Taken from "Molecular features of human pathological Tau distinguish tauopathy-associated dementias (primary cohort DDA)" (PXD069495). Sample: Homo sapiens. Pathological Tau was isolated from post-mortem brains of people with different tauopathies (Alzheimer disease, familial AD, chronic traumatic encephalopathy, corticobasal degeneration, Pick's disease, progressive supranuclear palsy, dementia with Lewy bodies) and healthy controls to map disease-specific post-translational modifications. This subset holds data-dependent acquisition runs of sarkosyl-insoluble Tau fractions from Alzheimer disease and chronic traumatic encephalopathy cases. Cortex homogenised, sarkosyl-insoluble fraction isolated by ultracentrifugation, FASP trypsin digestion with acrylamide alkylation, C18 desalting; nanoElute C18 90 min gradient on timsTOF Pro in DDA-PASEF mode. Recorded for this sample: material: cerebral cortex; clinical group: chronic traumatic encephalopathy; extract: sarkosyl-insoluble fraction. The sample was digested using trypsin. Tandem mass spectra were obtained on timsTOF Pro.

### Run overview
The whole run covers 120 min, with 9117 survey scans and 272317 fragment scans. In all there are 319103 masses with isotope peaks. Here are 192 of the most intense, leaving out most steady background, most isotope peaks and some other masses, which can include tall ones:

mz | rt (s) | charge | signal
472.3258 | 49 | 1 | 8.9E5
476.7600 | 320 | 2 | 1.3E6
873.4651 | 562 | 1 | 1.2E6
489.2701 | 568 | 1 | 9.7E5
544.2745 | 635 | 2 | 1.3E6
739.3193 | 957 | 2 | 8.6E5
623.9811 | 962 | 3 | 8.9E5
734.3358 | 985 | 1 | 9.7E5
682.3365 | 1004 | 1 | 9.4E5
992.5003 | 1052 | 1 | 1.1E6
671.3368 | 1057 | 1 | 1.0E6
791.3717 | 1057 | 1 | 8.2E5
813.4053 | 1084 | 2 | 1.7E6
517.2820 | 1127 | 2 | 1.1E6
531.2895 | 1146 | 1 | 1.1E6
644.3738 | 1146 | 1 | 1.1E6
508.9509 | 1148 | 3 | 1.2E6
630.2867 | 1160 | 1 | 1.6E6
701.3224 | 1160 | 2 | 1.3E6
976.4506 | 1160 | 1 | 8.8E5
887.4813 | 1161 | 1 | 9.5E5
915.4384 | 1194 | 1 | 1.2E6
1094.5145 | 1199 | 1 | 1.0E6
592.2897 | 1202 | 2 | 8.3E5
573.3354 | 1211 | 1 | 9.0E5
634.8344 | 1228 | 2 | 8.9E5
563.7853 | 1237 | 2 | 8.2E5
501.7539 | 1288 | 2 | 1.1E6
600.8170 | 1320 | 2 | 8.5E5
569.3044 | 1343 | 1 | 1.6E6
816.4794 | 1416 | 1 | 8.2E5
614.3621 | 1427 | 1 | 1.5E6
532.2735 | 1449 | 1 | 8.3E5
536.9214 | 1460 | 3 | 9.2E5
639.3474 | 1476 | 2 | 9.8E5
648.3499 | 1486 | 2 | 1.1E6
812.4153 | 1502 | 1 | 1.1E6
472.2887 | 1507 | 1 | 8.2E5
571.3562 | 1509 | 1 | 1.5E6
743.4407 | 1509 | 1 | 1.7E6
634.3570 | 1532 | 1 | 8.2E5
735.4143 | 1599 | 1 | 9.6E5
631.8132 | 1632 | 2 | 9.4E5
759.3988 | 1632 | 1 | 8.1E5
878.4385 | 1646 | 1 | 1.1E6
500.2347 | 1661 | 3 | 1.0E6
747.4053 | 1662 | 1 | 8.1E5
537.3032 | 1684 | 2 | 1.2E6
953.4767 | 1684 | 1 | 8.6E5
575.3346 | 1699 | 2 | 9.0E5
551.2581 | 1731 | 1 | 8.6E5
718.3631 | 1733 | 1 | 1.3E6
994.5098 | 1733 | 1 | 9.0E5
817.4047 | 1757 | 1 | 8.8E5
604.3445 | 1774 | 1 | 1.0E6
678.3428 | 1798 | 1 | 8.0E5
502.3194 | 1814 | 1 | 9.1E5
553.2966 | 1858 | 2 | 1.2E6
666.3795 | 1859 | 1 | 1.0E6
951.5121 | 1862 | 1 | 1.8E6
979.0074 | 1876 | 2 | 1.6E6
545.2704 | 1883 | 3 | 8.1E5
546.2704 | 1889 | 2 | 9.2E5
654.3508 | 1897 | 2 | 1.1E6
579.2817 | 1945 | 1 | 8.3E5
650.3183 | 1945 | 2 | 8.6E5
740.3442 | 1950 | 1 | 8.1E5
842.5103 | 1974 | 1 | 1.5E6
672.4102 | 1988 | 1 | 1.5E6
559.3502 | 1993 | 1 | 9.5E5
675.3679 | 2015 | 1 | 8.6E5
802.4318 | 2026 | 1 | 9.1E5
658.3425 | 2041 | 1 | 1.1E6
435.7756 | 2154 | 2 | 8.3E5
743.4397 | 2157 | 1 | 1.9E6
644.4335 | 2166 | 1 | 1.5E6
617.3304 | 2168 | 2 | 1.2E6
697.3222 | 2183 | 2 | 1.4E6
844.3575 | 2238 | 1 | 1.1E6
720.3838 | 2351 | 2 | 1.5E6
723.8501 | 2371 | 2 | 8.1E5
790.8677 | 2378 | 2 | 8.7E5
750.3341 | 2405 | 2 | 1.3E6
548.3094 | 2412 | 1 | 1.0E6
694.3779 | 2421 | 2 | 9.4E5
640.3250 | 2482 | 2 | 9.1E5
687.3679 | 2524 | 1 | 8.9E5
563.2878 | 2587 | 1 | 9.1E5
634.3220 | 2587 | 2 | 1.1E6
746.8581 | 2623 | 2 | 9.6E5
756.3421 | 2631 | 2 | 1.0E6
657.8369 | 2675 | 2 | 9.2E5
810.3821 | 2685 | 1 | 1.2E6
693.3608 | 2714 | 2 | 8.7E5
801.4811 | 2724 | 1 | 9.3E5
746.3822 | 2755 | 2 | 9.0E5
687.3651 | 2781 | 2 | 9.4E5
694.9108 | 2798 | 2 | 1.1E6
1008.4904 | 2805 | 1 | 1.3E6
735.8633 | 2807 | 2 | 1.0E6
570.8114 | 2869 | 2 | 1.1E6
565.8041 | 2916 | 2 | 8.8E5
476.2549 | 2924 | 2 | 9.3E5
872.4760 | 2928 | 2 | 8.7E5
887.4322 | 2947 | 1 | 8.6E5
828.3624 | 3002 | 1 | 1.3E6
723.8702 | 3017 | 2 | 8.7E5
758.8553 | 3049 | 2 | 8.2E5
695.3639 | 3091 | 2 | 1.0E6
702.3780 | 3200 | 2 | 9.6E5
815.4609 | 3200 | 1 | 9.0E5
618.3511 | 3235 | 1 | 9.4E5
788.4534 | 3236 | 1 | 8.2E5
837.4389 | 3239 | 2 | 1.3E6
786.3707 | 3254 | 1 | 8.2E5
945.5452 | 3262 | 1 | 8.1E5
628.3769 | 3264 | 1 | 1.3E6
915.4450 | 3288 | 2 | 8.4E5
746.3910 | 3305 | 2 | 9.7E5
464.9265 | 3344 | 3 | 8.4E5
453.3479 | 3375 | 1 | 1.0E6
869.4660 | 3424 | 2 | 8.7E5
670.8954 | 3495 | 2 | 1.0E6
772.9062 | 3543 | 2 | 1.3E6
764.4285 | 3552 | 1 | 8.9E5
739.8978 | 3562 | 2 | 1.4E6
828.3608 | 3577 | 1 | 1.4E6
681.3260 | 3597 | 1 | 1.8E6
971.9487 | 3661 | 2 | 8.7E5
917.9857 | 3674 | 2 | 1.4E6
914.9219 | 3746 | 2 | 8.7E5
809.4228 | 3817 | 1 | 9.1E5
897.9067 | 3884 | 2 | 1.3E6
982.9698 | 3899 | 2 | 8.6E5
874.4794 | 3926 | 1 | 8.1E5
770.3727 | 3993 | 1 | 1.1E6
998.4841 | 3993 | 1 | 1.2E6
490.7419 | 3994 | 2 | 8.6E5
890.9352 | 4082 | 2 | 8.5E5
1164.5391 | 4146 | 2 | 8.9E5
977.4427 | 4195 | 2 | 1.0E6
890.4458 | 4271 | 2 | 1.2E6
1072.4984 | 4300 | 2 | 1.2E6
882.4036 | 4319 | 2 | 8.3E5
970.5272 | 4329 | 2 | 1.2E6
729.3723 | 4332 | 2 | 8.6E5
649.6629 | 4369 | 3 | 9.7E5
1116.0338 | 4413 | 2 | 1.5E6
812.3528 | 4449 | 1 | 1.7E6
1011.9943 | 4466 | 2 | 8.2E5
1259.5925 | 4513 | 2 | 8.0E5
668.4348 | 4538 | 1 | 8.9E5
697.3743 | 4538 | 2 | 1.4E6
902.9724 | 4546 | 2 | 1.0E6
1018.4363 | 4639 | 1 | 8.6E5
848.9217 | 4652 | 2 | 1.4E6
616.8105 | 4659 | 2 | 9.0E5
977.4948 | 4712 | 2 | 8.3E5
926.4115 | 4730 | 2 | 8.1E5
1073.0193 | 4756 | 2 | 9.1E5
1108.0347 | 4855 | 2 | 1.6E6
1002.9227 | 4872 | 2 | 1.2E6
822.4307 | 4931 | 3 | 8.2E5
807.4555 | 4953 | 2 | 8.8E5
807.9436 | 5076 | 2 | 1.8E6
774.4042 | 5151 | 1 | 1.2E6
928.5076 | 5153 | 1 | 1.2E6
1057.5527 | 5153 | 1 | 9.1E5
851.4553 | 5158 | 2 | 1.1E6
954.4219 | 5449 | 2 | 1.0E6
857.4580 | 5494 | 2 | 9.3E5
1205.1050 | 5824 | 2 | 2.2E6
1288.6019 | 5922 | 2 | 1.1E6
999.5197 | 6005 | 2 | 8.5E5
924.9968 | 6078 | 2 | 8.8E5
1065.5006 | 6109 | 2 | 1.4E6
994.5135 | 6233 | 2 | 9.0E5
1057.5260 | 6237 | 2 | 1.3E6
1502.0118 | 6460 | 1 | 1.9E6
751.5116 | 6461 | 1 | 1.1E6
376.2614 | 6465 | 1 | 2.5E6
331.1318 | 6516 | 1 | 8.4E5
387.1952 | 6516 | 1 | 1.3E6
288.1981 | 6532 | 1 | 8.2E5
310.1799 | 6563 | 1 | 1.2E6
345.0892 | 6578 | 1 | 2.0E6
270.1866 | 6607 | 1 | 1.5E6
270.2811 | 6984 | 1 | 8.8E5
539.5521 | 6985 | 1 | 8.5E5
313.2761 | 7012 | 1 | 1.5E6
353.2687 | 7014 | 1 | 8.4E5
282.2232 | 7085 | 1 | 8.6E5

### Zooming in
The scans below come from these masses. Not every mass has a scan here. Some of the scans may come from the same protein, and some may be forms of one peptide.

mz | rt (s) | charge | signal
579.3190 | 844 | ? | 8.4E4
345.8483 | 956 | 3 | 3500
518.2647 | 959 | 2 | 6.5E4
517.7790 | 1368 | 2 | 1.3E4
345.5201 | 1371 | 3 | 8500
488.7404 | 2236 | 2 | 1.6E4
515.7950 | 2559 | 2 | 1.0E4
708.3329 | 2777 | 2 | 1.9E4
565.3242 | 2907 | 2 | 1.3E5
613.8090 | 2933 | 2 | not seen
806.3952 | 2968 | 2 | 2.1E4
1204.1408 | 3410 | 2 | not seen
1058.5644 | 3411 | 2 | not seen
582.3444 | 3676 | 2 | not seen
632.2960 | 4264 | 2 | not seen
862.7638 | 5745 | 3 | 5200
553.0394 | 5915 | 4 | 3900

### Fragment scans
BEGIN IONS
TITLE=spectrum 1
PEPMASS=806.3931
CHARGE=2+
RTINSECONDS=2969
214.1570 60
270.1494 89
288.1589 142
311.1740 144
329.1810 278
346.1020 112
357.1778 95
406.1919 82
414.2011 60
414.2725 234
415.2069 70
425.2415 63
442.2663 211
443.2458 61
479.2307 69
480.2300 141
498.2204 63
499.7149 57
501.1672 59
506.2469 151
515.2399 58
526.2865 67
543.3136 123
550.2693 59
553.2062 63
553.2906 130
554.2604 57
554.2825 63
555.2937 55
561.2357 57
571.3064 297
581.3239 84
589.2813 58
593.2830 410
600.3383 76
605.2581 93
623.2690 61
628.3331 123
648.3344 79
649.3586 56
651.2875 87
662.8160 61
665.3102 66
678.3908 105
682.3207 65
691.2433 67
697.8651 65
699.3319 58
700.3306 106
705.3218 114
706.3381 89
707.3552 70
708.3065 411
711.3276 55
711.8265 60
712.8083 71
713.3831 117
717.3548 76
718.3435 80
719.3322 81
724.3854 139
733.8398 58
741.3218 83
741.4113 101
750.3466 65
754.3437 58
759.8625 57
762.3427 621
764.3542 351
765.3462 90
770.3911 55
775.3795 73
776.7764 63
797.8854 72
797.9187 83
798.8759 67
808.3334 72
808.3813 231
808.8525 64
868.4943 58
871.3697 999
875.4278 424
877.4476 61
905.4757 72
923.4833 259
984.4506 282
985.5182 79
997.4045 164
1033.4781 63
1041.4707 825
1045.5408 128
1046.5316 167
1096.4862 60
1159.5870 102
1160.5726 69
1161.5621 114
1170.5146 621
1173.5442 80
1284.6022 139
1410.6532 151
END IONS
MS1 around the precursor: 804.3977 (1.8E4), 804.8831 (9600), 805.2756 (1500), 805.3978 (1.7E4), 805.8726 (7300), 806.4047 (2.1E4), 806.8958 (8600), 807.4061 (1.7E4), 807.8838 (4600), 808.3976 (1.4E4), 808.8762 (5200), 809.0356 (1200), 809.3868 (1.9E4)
Ranked matches:
  LTNLEGIYN[Deamidated]SETEK - 0.99
Ions assigned: 311.17 [b3-H2O]; 329.18 [b3]; 357.18 [internal-NLE]; 414.20 [internal-NLEG]; 414.27 [a4]; 425.24 [b4-NH3]; 442.27 [b4]; 506.25 [y4]; 543.31 [a5]; 553.29 [b5-H2O]; 554.28 [b5-NH3]; 571.31 [b5]; 593.28 [y5]; 600.34 [a6]; 628.33 [b6]; 699.33 [y12++]; 708.31 [y6]; 724.39 [b7-NH3]; 741.32 [y13-NH3++]; 741.41 [b7]; 797.89 [p-NH3++]; 871.37 [y7]; 984.45 [y8]; 1041.47 [y9]; 1170.51 [y10]

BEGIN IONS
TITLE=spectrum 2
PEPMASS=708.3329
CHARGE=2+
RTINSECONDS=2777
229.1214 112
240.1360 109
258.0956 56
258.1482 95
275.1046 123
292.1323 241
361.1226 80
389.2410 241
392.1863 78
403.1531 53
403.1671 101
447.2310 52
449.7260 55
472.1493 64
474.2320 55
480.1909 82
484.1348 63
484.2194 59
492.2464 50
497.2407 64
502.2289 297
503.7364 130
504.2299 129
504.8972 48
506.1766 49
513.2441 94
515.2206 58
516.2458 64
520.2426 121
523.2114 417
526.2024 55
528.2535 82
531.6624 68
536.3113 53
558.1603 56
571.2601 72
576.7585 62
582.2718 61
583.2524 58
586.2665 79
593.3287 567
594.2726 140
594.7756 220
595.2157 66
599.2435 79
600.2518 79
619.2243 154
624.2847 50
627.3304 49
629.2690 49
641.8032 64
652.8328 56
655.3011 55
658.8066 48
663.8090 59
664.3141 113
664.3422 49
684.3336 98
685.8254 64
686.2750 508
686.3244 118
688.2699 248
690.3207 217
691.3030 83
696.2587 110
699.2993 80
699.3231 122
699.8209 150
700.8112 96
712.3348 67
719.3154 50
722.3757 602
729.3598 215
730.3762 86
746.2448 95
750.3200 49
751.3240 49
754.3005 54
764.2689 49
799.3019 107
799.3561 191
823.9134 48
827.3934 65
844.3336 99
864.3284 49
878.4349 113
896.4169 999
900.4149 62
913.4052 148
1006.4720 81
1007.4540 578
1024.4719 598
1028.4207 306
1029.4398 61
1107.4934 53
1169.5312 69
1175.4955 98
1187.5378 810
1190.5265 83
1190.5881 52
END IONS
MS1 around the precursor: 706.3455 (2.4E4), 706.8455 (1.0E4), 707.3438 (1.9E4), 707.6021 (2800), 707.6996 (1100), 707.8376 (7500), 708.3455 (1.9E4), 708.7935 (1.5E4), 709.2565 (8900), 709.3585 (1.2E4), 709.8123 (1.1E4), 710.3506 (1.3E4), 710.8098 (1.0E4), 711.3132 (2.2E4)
Ranked matches:
  VEYQC[Propionamide]EGFLEK - 0.99
Ions assigned: 229.12 [b2]; 258.15 [y2-H2O]; 292.13 [internal-YQ]; 389.24 [y3]; 392.19 [b3]; 492.25 [a4]; 502.23 [b4-H2O]; 503.74 [y8-H2O++]; 504.23 [y8-NH3++]; 520.24 [b4]; 536.31 [y4]; 593.33 [y5]; 594.27 [y9++]; 658.81 [y10++]; 699.32 [p-H2O++]; 699.82 [p-NH3++]; 722.38 [y6]; 896.42 [y7]; 1006.47 [y8-H2O]; 1007.45 [y8-NH3]; 1024.47 [y8]; 1169.53 [y9-H2O]; 1187.54 [y9]

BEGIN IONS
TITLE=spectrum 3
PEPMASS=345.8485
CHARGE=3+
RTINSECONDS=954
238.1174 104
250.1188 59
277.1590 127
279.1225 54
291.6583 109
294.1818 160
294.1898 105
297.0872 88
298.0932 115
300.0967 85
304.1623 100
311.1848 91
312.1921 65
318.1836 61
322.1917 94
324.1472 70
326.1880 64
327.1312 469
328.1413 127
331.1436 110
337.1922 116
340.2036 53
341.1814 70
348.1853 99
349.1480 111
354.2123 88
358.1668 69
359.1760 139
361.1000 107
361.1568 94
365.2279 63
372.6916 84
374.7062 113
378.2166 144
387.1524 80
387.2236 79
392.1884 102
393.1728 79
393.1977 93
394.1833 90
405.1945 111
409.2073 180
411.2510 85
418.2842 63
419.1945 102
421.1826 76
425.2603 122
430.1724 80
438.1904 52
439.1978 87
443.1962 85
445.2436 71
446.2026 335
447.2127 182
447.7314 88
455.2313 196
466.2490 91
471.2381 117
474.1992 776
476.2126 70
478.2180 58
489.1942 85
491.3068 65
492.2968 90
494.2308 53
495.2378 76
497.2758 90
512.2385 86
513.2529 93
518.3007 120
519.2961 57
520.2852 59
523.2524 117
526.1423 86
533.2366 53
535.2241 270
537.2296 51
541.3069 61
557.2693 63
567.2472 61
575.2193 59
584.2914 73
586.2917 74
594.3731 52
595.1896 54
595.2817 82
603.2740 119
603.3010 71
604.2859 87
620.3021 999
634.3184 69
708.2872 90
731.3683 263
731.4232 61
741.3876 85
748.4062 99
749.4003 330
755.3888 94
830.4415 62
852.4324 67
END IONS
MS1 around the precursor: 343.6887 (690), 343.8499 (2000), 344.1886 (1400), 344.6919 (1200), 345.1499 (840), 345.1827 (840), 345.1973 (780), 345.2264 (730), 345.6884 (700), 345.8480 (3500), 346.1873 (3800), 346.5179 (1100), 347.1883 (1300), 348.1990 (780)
Ranked matches:
  C[Propionamide]IKPNDFK - 0.98
Ions assigned: 277.16 [y2-NH3]; 294.18 [y2]; 374.71 [y6++]; 392.19 [y3-NH3]; 409.21 [y3]; 523.25 [y4]; 603.27 [y5-NH3]; 620.30 [y5]; 731.37 [y6-NH3]; 748.41 [y6]

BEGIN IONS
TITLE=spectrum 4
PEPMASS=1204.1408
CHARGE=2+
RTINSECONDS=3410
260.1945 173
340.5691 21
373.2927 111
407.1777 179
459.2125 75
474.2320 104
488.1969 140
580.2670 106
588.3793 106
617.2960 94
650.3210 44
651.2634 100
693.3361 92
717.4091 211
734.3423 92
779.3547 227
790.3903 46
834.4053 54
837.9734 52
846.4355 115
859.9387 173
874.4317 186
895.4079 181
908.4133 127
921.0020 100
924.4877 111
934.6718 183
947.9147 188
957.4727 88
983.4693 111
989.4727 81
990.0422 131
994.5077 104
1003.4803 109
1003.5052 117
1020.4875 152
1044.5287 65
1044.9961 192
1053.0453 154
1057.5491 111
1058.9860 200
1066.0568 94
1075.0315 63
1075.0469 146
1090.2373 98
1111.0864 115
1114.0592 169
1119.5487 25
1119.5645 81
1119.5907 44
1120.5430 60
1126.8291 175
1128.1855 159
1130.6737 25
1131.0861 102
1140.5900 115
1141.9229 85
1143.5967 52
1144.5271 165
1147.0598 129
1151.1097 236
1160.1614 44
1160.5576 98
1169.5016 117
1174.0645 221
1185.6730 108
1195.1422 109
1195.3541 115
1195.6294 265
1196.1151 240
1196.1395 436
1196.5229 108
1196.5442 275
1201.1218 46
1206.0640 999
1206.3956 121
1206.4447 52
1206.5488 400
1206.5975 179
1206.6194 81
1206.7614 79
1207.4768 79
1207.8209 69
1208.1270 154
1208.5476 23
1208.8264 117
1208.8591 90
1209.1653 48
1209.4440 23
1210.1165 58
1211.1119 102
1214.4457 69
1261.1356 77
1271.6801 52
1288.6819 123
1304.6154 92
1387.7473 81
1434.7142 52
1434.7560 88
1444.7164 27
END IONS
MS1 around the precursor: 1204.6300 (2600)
Ranked matches:
  YKQETEQLVSNLKEENTLLK - 0.90
Ions assigned: 260.19 [y2]; 588.38 [y5]; 650.32 [b5]; 717.41 [y6]; 779.35 [b6]; 921.00 [y16-H2O++]; 1003.48 [b8-NH3]; 1020.49 [b8]; 1119.56 [b9]; 1131.09 [b19++]; 1195.14 [p-H2O++]; 1195.63 [p-NH3++]; 1196.14 [p-NH3++ isotope]; 1206.60 [b10]; 1271.68 [y11-NH3]

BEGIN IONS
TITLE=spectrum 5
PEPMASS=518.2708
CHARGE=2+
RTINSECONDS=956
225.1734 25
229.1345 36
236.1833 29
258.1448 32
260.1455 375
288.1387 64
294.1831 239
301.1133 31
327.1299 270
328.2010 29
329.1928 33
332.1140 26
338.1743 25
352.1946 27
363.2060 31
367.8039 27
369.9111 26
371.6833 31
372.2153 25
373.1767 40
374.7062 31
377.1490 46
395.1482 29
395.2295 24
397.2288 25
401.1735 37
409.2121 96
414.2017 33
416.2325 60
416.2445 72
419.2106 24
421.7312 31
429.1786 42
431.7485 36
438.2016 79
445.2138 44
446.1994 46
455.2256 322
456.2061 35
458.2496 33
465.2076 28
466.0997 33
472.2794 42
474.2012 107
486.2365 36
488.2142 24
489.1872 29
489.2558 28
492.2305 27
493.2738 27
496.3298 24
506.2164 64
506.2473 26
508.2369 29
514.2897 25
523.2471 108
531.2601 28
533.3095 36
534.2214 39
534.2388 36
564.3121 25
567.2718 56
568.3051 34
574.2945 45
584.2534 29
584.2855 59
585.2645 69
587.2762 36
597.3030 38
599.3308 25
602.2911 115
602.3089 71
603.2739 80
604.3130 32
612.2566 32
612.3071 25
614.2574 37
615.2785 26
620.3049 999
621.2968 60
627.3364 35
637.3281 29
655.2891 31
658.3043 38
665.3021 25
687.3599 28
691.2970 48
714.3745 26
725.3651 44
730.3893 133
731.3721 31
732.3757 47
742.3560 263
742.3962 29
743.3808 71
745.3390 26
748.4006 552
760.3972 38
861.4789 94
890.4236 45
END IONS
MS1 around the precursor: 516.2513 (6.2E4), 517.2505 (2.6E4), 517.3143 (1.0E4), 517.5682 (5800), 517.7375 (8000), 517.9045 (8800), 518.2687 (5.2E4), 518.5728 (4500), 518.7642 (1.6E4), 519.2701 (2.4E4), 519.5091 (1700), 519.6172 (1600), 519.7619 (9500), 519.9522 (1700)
Same neutral mass as scan 3, at another charge and at about the same time. Recurring here: scan 3's y2, y3, y4, y5, y6 and y6++.
Ranked matches:
  C[Propionamide]IKPNDFK - 0.99
Ions assigned: 260.15 [a2]; 288.14 [b2]; 294.18 [y2]; 327.13 [internal-PND]; 371.68 [b6++]; 374.71 [y6++]; 377.15 [internal-NDF]; 409.21 [y3]; 416.23 [b3]; 445.21 [b7++]; 455.23 [internal-KPND]; 474.20 [internal-PNDF]; 506.22 [y4-NH3]; 523.25 [y4]; 599.33 [a5]; 602.29 [y5-H2O]; 603.27 [y5-NH3]; 620.30 [y5]; 627.34 [b5]; 730.39 [y6-H2O]; 731.37 [y6-NH3]; 742.36 [b6]; 748.40 [y6]; 861.48 [y7]

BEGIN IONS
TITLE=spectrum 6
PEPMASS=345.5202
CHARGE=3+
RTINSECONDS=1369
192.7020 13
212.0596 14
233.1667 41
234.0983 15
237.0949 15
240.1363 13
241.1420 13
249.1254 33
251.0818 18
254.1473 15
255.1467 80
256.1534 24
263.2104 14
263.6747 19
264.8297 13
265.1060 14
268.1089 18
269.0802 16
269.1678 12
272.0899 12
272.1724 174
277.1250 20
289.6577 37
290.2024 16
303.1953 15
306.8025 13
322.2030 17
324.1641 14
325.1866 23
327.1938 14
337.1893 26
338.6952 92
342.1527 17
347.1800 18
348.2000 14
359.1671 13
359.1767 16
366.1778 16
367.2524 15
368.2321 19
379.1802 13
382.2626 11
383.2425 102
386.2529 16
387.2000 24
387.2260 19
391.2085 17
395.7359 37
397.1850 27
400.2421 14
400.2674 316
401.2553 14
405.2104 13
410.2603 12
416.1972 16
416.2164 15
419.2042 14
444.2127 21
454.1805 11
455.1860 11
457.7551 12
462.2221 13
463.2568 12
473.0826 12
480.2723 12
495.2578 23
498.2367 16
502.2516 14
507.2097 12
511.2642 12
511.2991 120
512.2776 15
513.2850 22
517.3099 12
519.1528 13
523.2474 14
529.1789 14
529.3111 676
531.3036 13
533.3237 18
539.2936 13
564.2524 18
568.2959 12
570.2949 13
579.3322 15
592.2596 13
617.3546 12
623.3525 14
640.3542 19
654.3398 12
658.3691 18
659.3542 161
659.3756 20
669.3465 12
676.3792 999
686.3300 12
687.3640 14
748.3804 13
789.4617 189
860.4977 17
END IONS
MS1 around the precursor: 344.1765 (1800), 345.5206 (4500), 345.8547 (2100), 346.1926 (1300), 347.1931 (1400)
Ranked matches:
  C[Propionamide]ALFEKPR - 0.99
Ions assigned: 255.15 [y2-NH3]; 256.15 [y4-H2O++]; 272.17 [y2]; 338.70 [y5++]; 359.18 [b3]; 383.24 [y3-NH3]; 400.27 [y3]; 511.30 [y4-H2O]; 512.28 [y4-NH3]; 529.31 [y4]; 658.37 [y5-H2O]; 659.35 [y5-NH3]; 676.38 [y5]; 789.46 [y6]; 860.50 [y7]

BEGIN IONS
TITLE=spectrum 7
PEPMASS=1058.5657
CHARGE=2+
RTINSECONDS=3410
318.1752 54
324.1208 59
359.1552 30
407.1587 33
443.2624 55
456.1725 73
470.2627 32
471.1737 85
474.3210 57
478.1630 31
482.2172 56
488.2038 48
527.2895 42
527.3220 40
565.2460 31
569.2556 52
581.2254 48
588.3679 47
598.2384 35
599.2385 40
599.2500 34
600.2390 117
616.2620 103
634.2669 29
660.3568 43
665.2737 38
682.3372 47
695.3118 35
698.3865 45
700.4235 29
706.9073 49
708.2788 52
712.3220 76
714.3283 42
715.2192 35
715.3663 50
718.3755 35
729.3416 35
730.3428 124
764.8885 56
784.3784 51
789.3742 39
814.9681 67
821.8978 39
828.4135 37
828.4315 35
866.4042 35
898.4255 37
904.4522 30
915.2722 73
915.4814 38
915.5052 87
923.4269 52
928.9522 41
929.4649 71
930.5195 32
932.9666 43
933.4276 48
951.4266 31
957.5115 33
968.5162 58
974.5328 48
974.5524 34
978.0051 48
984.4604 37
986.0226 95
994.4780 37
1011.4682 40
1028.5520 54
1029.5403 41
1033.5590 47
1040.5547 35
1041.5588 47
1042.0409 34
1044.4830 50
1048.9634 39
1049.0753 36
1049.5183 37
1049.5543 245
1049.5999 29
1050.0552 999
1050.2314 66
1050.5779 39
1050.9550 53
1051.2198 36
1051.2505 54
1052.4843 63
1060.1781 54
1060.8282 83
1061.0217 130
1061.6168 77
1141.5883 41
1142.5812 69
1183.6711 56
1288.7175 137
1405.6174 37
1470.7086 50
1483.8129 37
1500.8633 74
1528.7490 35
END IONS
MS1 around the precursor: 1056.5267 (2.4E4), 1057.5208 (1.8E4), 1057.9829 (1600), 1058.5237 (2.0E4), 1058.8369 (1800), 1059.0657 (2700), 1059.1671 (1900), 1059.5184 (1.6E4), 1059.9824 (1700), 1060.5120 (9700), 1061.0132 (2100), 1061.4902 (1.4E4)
Against scan 4, this peptide measures about 291.15 Da lighter. Recurring here: that scan's y5. Moved by the same mass: scan 4's b6 to 488.20 (b4 here), b8 to 729.34 (b6 here), b9 to 828.41 (b7 here).
Ranked matches:
  QETEQLVSNLKEENTLLK - 0.99
Ions assigned: 359.16 [b3]; 443.26 [internal-SNLK]; 470.26 [internal-EQLV]; 471.17 [b4-NH3]; 474.32 [y4]; 488.20 [b4]; 588.37 [y5]; 598.24 [b5-H2O]; 599.24 [b5-NH3]; 616.26 [b5]; 712.32 [b6-NH3]; 729.34 [b6]; 764.89 [b13++]; 814.97 [y14++]; 821.90 [b14++]; 828.41 [b7]; 828.43 [y7-H2O]; 898.43 [b8-NH3]; 928.95 [b16++]; 957.51 [y8-NH3]; 974.55 [y8]; 986.02 [y17-NH3++]; 1011.47 [b9-H2O]; 1049.55 [p-H2O++]; 1050.06 [p-NH3++]; 1142.58 [b10]; 1183.67 [y10-H2O]; 1288.72 [y11]; 1483.81 [y13-NH3]; 1500.86 [y13]; 1528.75 [b13]

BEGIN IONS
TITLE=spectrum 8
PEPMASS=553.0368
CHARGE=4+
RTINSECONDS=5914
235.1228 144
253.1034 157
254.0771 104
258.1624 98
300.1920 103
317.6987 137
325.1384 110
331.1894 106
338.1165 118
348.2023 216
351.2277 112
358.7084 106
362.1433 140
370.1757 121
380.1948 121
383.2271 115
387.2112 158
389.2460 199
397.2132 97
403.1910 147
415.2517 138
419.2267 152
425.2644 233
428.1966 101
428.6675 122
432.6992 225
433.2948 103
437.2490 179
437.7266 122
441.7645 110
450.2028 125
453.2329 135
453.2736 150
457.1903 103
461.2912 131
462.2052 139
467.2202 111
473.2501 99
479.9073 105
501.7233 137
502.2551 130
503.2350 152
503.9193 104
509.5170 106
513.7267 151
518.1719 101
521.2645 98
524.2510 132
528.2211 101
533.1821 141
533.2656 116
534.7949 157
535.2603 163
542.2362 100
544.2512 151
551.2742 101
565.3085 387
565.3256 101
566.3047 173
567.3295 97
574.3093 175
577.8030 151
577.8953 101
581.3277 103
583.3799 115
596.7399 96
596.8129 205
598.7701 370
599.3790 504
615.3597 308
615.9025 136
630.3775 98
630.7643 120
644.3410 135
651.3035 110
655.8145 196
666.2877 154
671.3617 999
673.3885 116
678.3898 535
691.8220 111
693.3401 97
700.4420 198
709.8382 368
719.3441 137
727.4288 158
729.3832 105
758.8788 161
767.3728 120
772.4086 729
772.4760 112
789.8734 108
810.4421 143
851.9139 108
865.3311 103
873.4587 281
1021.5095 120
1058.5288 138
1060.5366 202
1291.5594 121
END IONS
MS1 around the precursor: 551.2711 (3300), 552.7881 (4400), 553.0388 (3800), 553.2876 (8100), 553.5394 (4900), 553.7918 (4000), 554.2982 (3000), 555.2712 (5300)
Ranked matches:
  NSLHLLM[Oxidation]ETLN[Ammonia-loss]ATTPHYVR - 0.70
Ions assigned: 331.19 [b6-NH3++]; 419.23 [y11+++]; 437.25 [y3]; 521.26 [y9++]; 565.31 [b5]; 574.31 [y4]; 577.80 [y10++]; 671.36 [y5]; 678.39 [b6]; 719.34 [b13++]; 772.41 [y6]; 873.46 [y7]

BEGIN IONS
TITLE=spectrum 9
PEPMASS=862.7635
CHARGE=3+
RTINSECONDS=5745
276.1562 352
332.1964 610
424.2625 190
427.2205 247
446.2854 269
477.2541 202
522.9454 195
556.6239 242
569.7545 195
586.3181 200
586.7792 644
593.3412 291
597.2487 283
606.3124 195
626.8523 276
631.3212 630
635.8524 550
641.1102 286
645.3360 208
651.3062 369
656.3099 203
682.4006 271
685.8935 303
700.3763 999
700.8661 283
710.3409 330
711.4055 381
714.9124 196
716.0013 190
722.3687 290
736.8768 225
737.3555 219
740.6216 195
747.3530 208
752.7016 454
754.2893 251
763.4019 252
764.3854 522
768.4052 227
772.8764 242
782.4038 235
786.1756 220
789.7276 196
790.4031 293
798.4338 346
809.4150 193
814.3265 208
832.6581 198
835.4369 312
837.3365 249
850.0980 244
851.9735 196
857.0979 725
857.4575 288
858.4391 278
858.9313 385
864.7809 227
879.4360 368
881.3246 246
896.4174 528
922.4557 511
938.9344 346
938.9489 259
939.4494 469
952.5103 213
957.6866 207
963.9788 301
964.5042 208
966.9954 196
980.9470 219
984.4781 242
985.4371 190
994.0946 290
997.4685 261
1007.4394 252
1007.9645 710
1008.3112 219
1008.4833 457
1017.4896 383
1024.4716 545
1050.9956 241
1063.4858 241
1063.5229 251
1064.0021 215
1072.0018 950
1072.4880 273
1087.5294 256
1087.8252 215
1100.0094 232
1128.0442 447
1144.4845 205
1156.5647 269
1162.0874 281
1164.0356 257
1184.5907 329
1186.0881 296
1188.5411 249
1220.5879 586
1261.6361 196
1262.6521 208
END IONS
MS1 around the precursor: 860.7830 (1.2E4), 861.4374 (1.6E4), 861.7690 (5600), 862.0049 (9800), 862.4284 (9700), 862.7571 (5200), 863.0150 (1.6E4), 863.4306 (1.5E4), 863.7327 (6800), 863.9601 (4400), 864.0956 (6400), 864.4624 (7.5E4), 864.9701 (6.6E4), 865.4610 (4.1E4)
Relative to scan 2, the neutral mass is about 1170.62 Da heavier. The peaks in common include that scan's y6, y7 and y8.
Ranked matches:
  AFIIQHFADKVEYQC[Propionamide]EGFLEK - 0.99
Ions assigned: 276.16 [y2]; 332.20 [b3]; 586.32 [b10++]; 626.85 [b11-H2O++]; 635.85 [b11++]; 700.38 [b12++]; 722.37 [y6]; 857.10 [p-NH3+++]; 857.46 [b7]; 896.42 [y7]; 938.95 [y15++]; 939.45 [y15++ isotope]; 997.47 [b16++]; 1007.44 [y8-NH3]; 1017.49 [b17-NH3++]; 1024.47 [y8]; 1128.04 [y18++]; 1184.59 [y19++]; 1220.59 [b20++]

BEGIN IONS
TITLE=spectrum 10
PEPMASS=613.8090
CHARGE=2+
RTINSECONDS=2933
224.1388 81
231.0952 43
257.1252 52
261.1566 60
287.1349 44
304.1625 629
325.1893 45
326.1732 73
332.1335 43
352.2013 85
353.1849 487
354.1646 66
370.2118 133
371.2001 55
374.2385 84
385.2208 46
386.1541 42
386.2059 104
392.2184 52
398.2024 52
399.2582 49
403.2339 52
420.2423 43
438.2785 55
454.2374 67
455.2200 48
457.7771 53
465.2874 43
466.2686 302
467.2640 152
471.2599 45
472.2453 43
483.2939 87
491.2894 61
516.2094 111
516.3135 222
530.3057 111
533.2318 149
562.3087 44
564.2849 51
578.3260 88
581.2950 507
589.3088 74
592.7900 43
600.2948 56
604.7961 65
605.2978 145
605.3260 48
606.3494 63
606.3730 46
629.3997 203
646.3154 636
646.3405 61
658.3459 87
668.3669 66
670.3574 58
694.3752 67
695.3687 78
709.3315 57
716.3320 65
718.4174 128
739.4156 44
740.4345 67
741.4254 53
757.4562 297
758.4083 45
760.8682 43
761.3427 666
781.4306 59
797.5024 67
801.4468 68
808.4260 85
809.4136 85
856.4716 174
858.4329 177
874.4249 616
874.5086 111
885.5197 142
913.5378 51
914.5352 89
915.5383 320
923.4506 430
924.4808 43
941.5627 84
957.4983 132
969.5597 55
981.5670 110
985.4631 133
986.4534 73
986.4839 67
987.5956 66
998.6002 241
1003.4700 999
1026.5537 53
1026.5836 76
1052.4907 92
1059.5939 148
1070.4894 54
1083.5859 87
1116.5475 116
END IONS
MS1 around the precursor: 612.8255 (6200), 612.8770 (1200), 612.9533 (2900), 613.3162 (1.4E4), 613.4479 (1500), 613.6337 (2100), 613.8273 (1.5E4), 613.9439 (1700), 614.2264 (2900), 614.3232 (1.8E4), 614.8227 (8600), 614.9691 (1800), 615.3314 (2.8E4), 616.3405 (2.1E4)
Ranked matches: unknown

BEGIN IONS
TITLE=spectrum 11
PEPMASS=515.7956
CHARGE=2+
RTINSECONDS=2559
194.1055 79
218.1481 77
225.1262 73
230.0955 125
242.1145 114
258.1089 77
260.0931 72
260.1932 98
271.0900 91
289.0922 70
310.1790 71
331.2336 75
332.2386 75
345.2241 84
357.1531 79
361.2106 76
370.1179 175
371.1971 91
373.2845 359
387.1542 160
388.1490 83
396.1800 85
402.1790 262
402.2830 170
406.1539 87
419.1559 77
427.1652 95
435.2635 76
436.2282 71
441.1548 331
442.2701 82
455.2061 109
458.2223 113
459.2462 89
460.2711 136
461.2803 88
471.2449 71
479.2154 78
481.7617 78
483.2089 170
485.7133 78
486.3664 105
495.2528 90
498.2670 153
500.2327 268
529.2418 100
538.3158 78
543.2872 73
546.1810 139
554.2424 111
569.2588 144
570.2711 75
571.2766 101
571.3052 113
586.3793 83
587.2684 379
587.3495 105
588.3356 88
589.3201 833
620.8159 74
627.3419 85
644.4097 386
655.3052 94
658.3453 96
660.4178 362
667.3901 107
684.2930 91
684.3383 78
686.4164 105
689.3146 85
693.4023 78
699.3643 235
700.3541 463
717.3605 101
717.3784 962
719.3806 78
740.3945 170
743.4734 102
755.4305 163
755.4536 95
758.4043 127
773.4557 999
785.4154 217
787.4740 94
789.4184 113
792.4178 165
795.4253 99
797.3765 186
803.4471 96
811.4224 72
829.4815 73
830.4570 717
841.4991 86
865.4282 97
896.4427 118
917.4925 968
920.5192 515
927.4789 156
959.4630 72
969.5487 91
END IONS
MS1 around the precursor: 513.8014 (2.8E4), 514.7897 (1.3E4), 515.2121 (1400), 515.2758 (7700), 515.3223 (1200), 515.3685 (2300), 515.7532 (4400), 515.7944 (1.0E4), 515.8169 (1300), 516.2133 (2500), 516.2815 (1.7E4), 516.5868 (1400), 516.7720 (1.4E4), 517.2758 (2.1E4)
Ranked matches:
  LSLQEEIAK - 0.99
Ions assigned: 218.15 [y2]; 331.23 [y3]; 442.27 [b4]; 458.22 [internal-SLQE]; 459.25 [y8++]; 460.27 [y4]; 500.23 [internal-LQEE]; 571.31 [b5]; 589.32 [y5]; 699.36 [y6-H2O]; 700.35 [b6]; 717.38 [y6]; 795.43 [b7-H2O]; 830.46 [y7]; 917.49 [y8]

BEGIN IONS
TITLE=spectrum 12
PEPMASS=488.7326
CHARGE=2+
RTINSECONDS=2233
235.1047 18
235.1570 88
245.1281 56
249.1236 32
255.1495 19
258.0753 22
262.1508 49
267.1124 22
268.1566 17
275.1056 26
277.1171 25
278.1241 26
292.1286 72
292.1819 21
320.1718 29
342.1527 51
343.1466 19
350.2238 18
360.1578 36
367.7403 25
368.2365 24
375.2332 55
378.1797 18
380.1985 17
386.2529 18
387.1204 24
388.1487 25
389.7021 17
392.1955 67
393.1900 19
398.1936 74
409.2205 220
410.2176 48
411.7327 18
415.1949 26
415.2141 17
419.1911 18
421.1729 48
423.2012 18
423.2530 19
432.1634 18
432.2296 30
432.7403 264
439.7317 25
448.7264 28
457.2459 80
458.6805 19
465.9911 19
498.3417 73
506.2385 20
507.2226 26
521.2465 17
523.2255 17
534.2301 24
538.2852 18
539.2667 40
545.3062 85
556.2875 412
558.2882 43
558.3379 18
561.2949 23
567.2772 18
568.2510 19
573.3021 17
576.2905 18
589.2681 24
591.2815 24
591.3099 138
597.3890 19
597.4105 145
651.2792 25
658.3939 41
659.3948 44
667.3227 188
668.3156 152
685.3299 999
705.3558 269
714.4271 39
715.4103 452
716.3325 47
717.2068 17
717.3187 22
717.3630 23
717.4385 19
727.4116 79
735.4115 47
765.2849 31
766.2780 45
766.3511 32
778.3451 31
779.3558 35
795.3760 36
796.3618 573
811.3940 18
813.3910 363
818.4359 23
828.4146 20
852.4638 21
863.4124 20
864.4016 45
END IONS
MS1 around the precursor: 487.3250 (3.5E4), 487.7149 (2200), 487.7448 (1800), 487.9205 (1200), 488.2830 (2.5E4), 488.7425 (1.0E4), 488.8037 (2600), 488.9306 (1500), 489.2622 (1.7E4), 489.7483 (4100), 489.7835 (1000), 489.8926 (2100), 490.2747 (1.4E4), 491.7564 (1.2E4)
Ranked matches:
  YQEFFSR - 0.99
Ions assigned: 245.13 [y2-NH3]; 249.12 [internal-EF-CO]; 262.15 [y2]; 275.11 [b2-NH3]; 277.12 [internal-EF]; 292.13 [b2]; 392.20 [y3-NH3]; 398.19 [y6-H2O++]; 409.22 [y3]; 421.17 [b3]; 539.27 [y4-NH3]; 556.29 [y4]; 667.32 [y5-H2O]; 685.33 [y5]; 795.38 [y6-H2O]; 796.36 [y6-NH3]; 813.39 [y6]

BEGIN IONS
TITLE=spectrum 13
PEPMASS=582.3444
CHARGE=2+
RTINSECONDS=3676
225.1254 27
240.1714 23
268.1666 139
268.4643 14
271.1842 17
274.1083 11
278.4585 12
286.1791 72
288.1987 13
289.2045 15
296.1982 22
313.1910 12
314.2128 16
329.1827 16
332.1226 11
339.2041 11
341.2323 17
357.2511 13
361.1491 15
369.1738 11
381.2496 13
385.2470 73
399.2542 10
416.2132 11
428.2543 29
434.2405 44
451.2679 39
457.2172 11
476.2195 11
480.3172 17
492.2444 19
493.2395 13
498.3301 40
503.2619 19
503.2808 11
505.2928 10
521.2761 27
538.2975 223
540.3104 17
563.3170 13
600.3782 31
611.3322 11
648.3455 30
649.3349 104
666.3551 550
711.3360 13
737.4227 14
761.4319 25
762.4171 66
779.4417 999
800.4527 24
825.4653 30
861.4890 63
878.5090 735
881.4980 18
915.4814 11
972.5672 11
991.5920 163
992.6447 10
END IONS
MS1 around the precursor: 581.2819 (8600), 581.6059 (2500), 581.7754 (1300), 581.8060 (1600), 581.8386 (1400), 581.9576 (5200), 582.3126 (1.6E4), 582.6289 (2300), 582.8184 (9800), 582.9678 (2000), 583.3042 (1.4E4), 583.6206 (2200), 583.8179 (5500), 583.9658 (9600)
Ranked matches:
  ATIVLQSYLR - 0.99
Ions assigned: 268.17 [b3-H2O]; 286.18 [b3]; 288.20 [y2]; 329.18 [internal-LQS]; 357.25 [a4]; 385.25 [b4]; 434.24 [y3-NH3]; 451.27 [y3]; 480.32 [b5-H2O]; 492.24 [internal-LQSY]; 498.33 [b5]; 521.28 [y4-NH3]; 538.30 [y4]; 648.35 [y5-H2O]; 649.33 [y5-NH3]; 666.36 [y5]; 761.43 [y6-H2O]; 762.42 [y6-NH3]; 779.44 [y6]; 861.49 [y7-NH3]; 878.51 [y7]; 991.59 [y8]

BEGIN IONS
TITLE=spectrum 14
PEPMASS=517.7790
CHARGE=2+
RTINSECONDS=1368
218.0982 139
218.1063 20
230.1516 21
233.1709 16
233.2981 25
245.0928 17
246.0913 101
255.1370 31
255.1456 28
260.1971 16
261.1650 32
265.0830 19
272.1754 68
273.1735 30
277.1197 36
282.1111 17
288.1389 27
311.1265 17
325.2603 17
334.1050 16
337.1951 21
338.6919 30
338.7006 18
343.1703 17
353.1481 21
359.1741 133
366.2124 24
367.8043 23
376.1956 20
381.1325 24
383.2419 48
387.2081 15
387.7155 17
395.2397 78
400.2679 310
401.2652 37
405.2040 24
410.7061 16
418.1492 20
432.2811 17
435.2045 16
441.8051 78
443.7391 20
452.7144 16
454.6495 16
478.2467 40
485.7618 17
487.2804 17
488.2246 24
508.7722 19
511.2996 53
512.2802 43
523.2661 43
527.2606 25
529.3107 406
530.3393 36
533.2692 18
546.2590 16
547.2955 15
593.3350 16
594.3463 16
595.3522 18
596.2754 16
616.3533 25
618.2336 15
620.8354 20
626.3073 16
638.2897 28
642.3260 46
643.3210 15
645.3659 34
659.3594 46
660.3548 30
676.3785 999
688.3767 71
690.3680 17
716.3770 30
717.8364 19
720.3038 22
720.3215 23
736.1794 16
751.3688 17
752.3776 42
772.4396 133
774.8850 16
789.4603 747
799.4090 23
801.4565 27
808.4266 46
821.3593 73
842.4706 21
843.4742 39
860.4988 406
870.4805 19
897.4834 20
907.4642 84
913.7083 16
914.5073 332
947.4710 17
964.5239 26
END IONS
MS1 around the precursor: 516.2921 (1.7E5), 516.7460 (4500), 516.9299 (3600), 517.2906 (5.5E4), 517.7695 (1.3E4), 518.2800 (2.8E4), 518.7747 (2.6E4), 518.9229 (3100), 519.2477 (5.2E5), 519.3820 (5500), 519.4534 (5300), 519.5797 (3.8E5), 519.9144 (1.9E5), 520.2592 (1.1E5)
The same neutral mass as scan 6, at another charge and at about the same time. Recurring here: that scan's b3, y2, y3, y4, y5, y5++, y6 and y7.
Ranked matches:
  C[Propionamide]ALFEKPR - 0.99
Ions assigned: 218.10 [a2]; 246.09 [b2]; 255.15 [y2-NH3]; 272.18 [y2]; 277.12 [internal-FE]; 338.69 [y5++]; 359.17 [b3]; 383.24 [y3-NH3]; 395.24 [y6++]; 400.27 [y3]; 488.22 [b4-H2O]; 508.77 [p-H2O++]; 511.30 [y4-H2O]; 512.28 [y4-NH3]; 529.31 [y4]; 659.36 [y5-NH3]; 676.38 [y5]; 772.44 [y6-NH3]; 789.46 [y6]; 843.47 [y7-NH3]; 860.50 [y7]

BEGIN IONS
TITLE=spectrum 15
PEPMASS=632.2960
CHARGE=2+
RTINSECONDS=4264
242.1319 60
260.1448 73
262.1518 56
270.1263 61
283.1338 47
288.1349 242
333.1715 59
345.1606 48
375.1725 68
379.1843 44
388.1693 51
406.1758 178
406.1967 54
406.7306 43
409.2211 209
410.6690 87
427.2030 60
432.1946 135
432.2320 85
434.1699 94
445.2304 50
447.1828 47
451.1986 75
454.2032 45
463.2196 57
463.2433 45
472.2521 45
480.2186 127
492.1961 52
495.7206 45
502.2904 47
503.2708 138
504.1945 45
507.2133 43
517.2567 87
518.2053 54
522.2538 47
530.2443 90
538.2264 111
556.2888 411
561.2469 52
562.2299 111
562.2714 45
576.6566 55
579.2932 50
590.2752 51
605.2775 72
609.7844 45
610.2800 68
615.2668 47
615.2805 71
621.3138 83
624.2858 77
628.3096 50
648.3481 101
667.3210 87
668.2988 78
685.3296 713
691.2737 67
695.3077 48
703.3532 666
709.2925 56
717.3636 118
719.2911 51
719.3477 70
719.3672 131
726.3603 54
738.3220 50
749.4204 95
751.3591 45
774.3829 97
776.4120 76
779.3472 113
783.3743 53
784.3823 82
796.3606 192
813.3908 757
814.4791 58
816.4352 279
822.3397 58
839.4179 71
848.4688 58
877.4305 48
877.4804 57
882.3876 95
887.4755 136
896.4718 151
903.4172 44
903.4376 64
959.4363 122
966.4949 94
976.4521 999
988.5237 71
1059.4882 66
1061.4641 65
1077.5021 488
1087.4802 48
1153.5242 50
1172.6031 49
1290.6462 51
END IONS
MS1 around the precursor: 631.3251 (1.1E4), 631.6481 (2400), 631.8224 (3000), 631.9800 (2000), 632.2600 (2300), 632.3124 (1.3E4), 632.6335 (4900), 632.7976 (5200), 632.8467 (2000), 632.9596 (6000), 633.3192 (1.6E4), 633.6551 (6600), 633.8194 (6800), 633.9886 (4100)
Compared with scan 12, the neutral mass is about 287.13 Da heavier. The peaks in common include that scan's y2, y3, y4, y5 and y6.
Ranked matches:
  WTYQEFFSR - 0.99
Ions assigned: 262.15 [y2]; 270.13 [b2-H2O]; 288.13 [b2]; 409.22 [y3]; 451.20 [b3]; 480.22 [y7-NH3++]; 530.24 [y8-H2O++]; 556.29 [y4]; 561.25 [b4-H2O]; 562.23 [b4-NH3]; 667.32 [y5-H2O]; 668.30 [y5-NH3]; 685.33 [y5]; 691.27 [b5-NH3]; 796.36 [y6-NH3]; 813.39 [y6]; 959.44 [y7-NH3]; 976.45 [y7]; 1059.49 [y8-H2O]; 1077.50 [y8]
Probable co-eluting peptide: AVC[Propionamide]M[Oxidation]LSNTTAIAEAWAR/3 at m/z 632.31, with 345.16 [b3]; 492.20 [b4]; 503.27 [y4]; 605.28 [b5]; 703.35 [y6]; 816.44 [y7]; 887.48 [y8]; 988.52 [y9]; 1290.65 [y12]

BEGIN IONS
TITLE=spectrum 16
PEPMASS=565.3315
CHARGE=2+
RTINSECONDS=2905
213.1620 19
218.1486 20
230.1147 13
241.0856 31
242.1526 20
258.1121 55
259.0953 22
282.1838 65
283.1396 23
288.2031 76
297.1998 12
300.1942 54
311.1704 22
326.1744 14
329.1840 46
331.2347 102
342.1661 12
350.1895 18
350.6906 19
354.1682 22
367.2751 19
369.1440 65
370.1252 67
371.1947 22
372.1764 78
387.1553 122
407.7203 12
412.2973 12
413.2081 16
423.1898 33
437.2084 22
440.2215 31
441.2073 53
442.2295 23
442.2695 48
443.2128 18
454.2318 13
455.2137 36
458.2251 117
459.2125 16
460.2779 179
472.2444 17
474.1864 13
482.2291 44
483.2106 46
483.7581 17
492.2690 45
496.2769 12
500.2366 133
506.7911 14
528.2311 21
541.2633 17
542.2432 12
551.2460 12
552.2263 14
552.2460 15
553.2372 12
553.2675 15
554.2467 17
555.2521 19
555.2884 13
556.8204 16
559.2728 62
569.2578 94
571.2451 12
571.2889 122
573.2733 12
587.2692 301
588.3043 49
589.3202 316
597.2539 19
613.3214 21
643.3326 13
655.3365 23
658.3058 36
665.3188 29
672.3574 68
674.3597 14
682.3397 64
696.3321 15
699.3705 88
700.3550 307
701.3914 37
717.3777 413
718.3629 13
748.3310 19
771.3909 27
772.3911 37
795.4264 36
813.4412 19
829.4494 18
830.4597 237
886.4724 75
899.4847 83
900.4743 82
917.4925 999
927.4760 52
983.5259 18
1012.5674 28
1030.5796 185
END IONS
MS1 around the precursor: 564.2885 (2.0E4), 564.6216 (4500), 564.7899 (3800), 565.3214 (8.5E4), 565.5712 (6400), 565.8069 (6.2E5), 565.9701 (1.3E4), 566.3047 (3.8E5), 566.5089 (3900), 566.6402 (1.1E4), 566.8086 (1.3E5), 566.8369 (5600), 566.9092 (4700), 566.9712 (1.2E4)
Relative to scan 11, this peptide measures about 99.07 Da heavier. Shared peaks include scan 11's y2, y3, y4, y5, y6, y7 and y8.
Ranked matches:
  VLSLQEEIAK - 0.99
Ions assigned: 213.16 [b2]; 218.15 [y2]; 242.15 [internal-LQ]; 259.10 [internal-EE]; 282.18 [b3-H2O]; 300.19 [b3]; 311.17 [internal-SLQ-H2O]; 329.18 [internal-SLQ]; 331.23 [y3]; 350.19 [y6-H2O++]; 354.17 [internal-EEI-H2O]; 371.19 [internal-LQE]; 372.18 [internal-EEI]; 442.27 [y4-H2O]; 443.21 [internal-EEIA]; 458.23 [internal-SLQE]; 460.28 [y4]; 500.24 [internal-LQEE]; 506.79 [y9-H2O++]; 556.82 [p-NH3++]; 589.32 [y5]; 699.37 [y6-H2O]; 700.36 [y6-NH3]; 717.38 [y6]; 813.44 [y7-NH3]; 830.46 [y7]; 899.48 [y8-H2O]; 900.47 [y8-NH3]; 917.49 [y8]; 983.53 [b9]; 1012.57 [y9-H2O]; 1030.58 [y9]

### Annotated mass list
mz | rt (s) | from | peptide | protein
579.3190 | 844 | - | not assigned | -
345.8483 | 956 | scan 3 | C[Propionamide]IKPNDFK | MYO5A
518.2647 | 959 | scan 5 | C[Propionamide]IKPNDFK | MYO5A
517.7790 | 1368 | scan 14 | C[Propionamide]ALFEKPR | MYO5A
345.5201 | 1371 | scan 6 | C[Propionamide]ALFEKPR | MYO5A
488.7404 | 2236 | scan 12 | YQEFFSR | MYO5A
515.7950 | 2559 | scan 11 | LSLQEEIAK | MYO5A
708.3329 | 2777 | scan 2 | VEYQC[Propionamide]EGFLEK | MYO5A
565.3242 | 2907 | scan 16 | VLSLQEEIAK | MYO5A
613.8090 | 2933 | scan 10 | not assigned | -
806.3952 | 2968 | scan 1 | LTNLEGIYN[Deamidated]SETEK | MYO5A
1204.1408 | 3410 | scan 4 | YKQETEQLVSNLKEENTLLK | MYO5A
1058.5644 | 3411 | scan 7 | QETEQLVSNLKEENTLLK | MYO5A
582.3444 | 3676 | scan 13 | ATIVLQSYLR | MYO5A
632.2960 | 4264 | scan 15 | WTYQEFFSR | MYO5A
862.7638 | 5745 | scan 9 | AFIIQHFADKVEYQC[Propionamide]EGFLEK | MYO5A
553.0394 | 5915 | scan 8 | NSLHLLM[Oxidation]ETLN[Ammonia-loss]ATTPHYVR (uncertain) | MYO5A, if the peptide is right

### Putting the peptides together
- Scans 1, 2, 3, 4, 5, 6, 7, 9, 11, 12, 13, 14, 15 and 16: 12 peptides of Unconventional myosin-Va (MYO5A, Q9Y4I1). These scans cover residues 535-542, 547-567, 660-667, 701-709, 840-849, 950-963, 985-994 and 1016-1035 of its 1855 residues. Scan 8 may belong here too.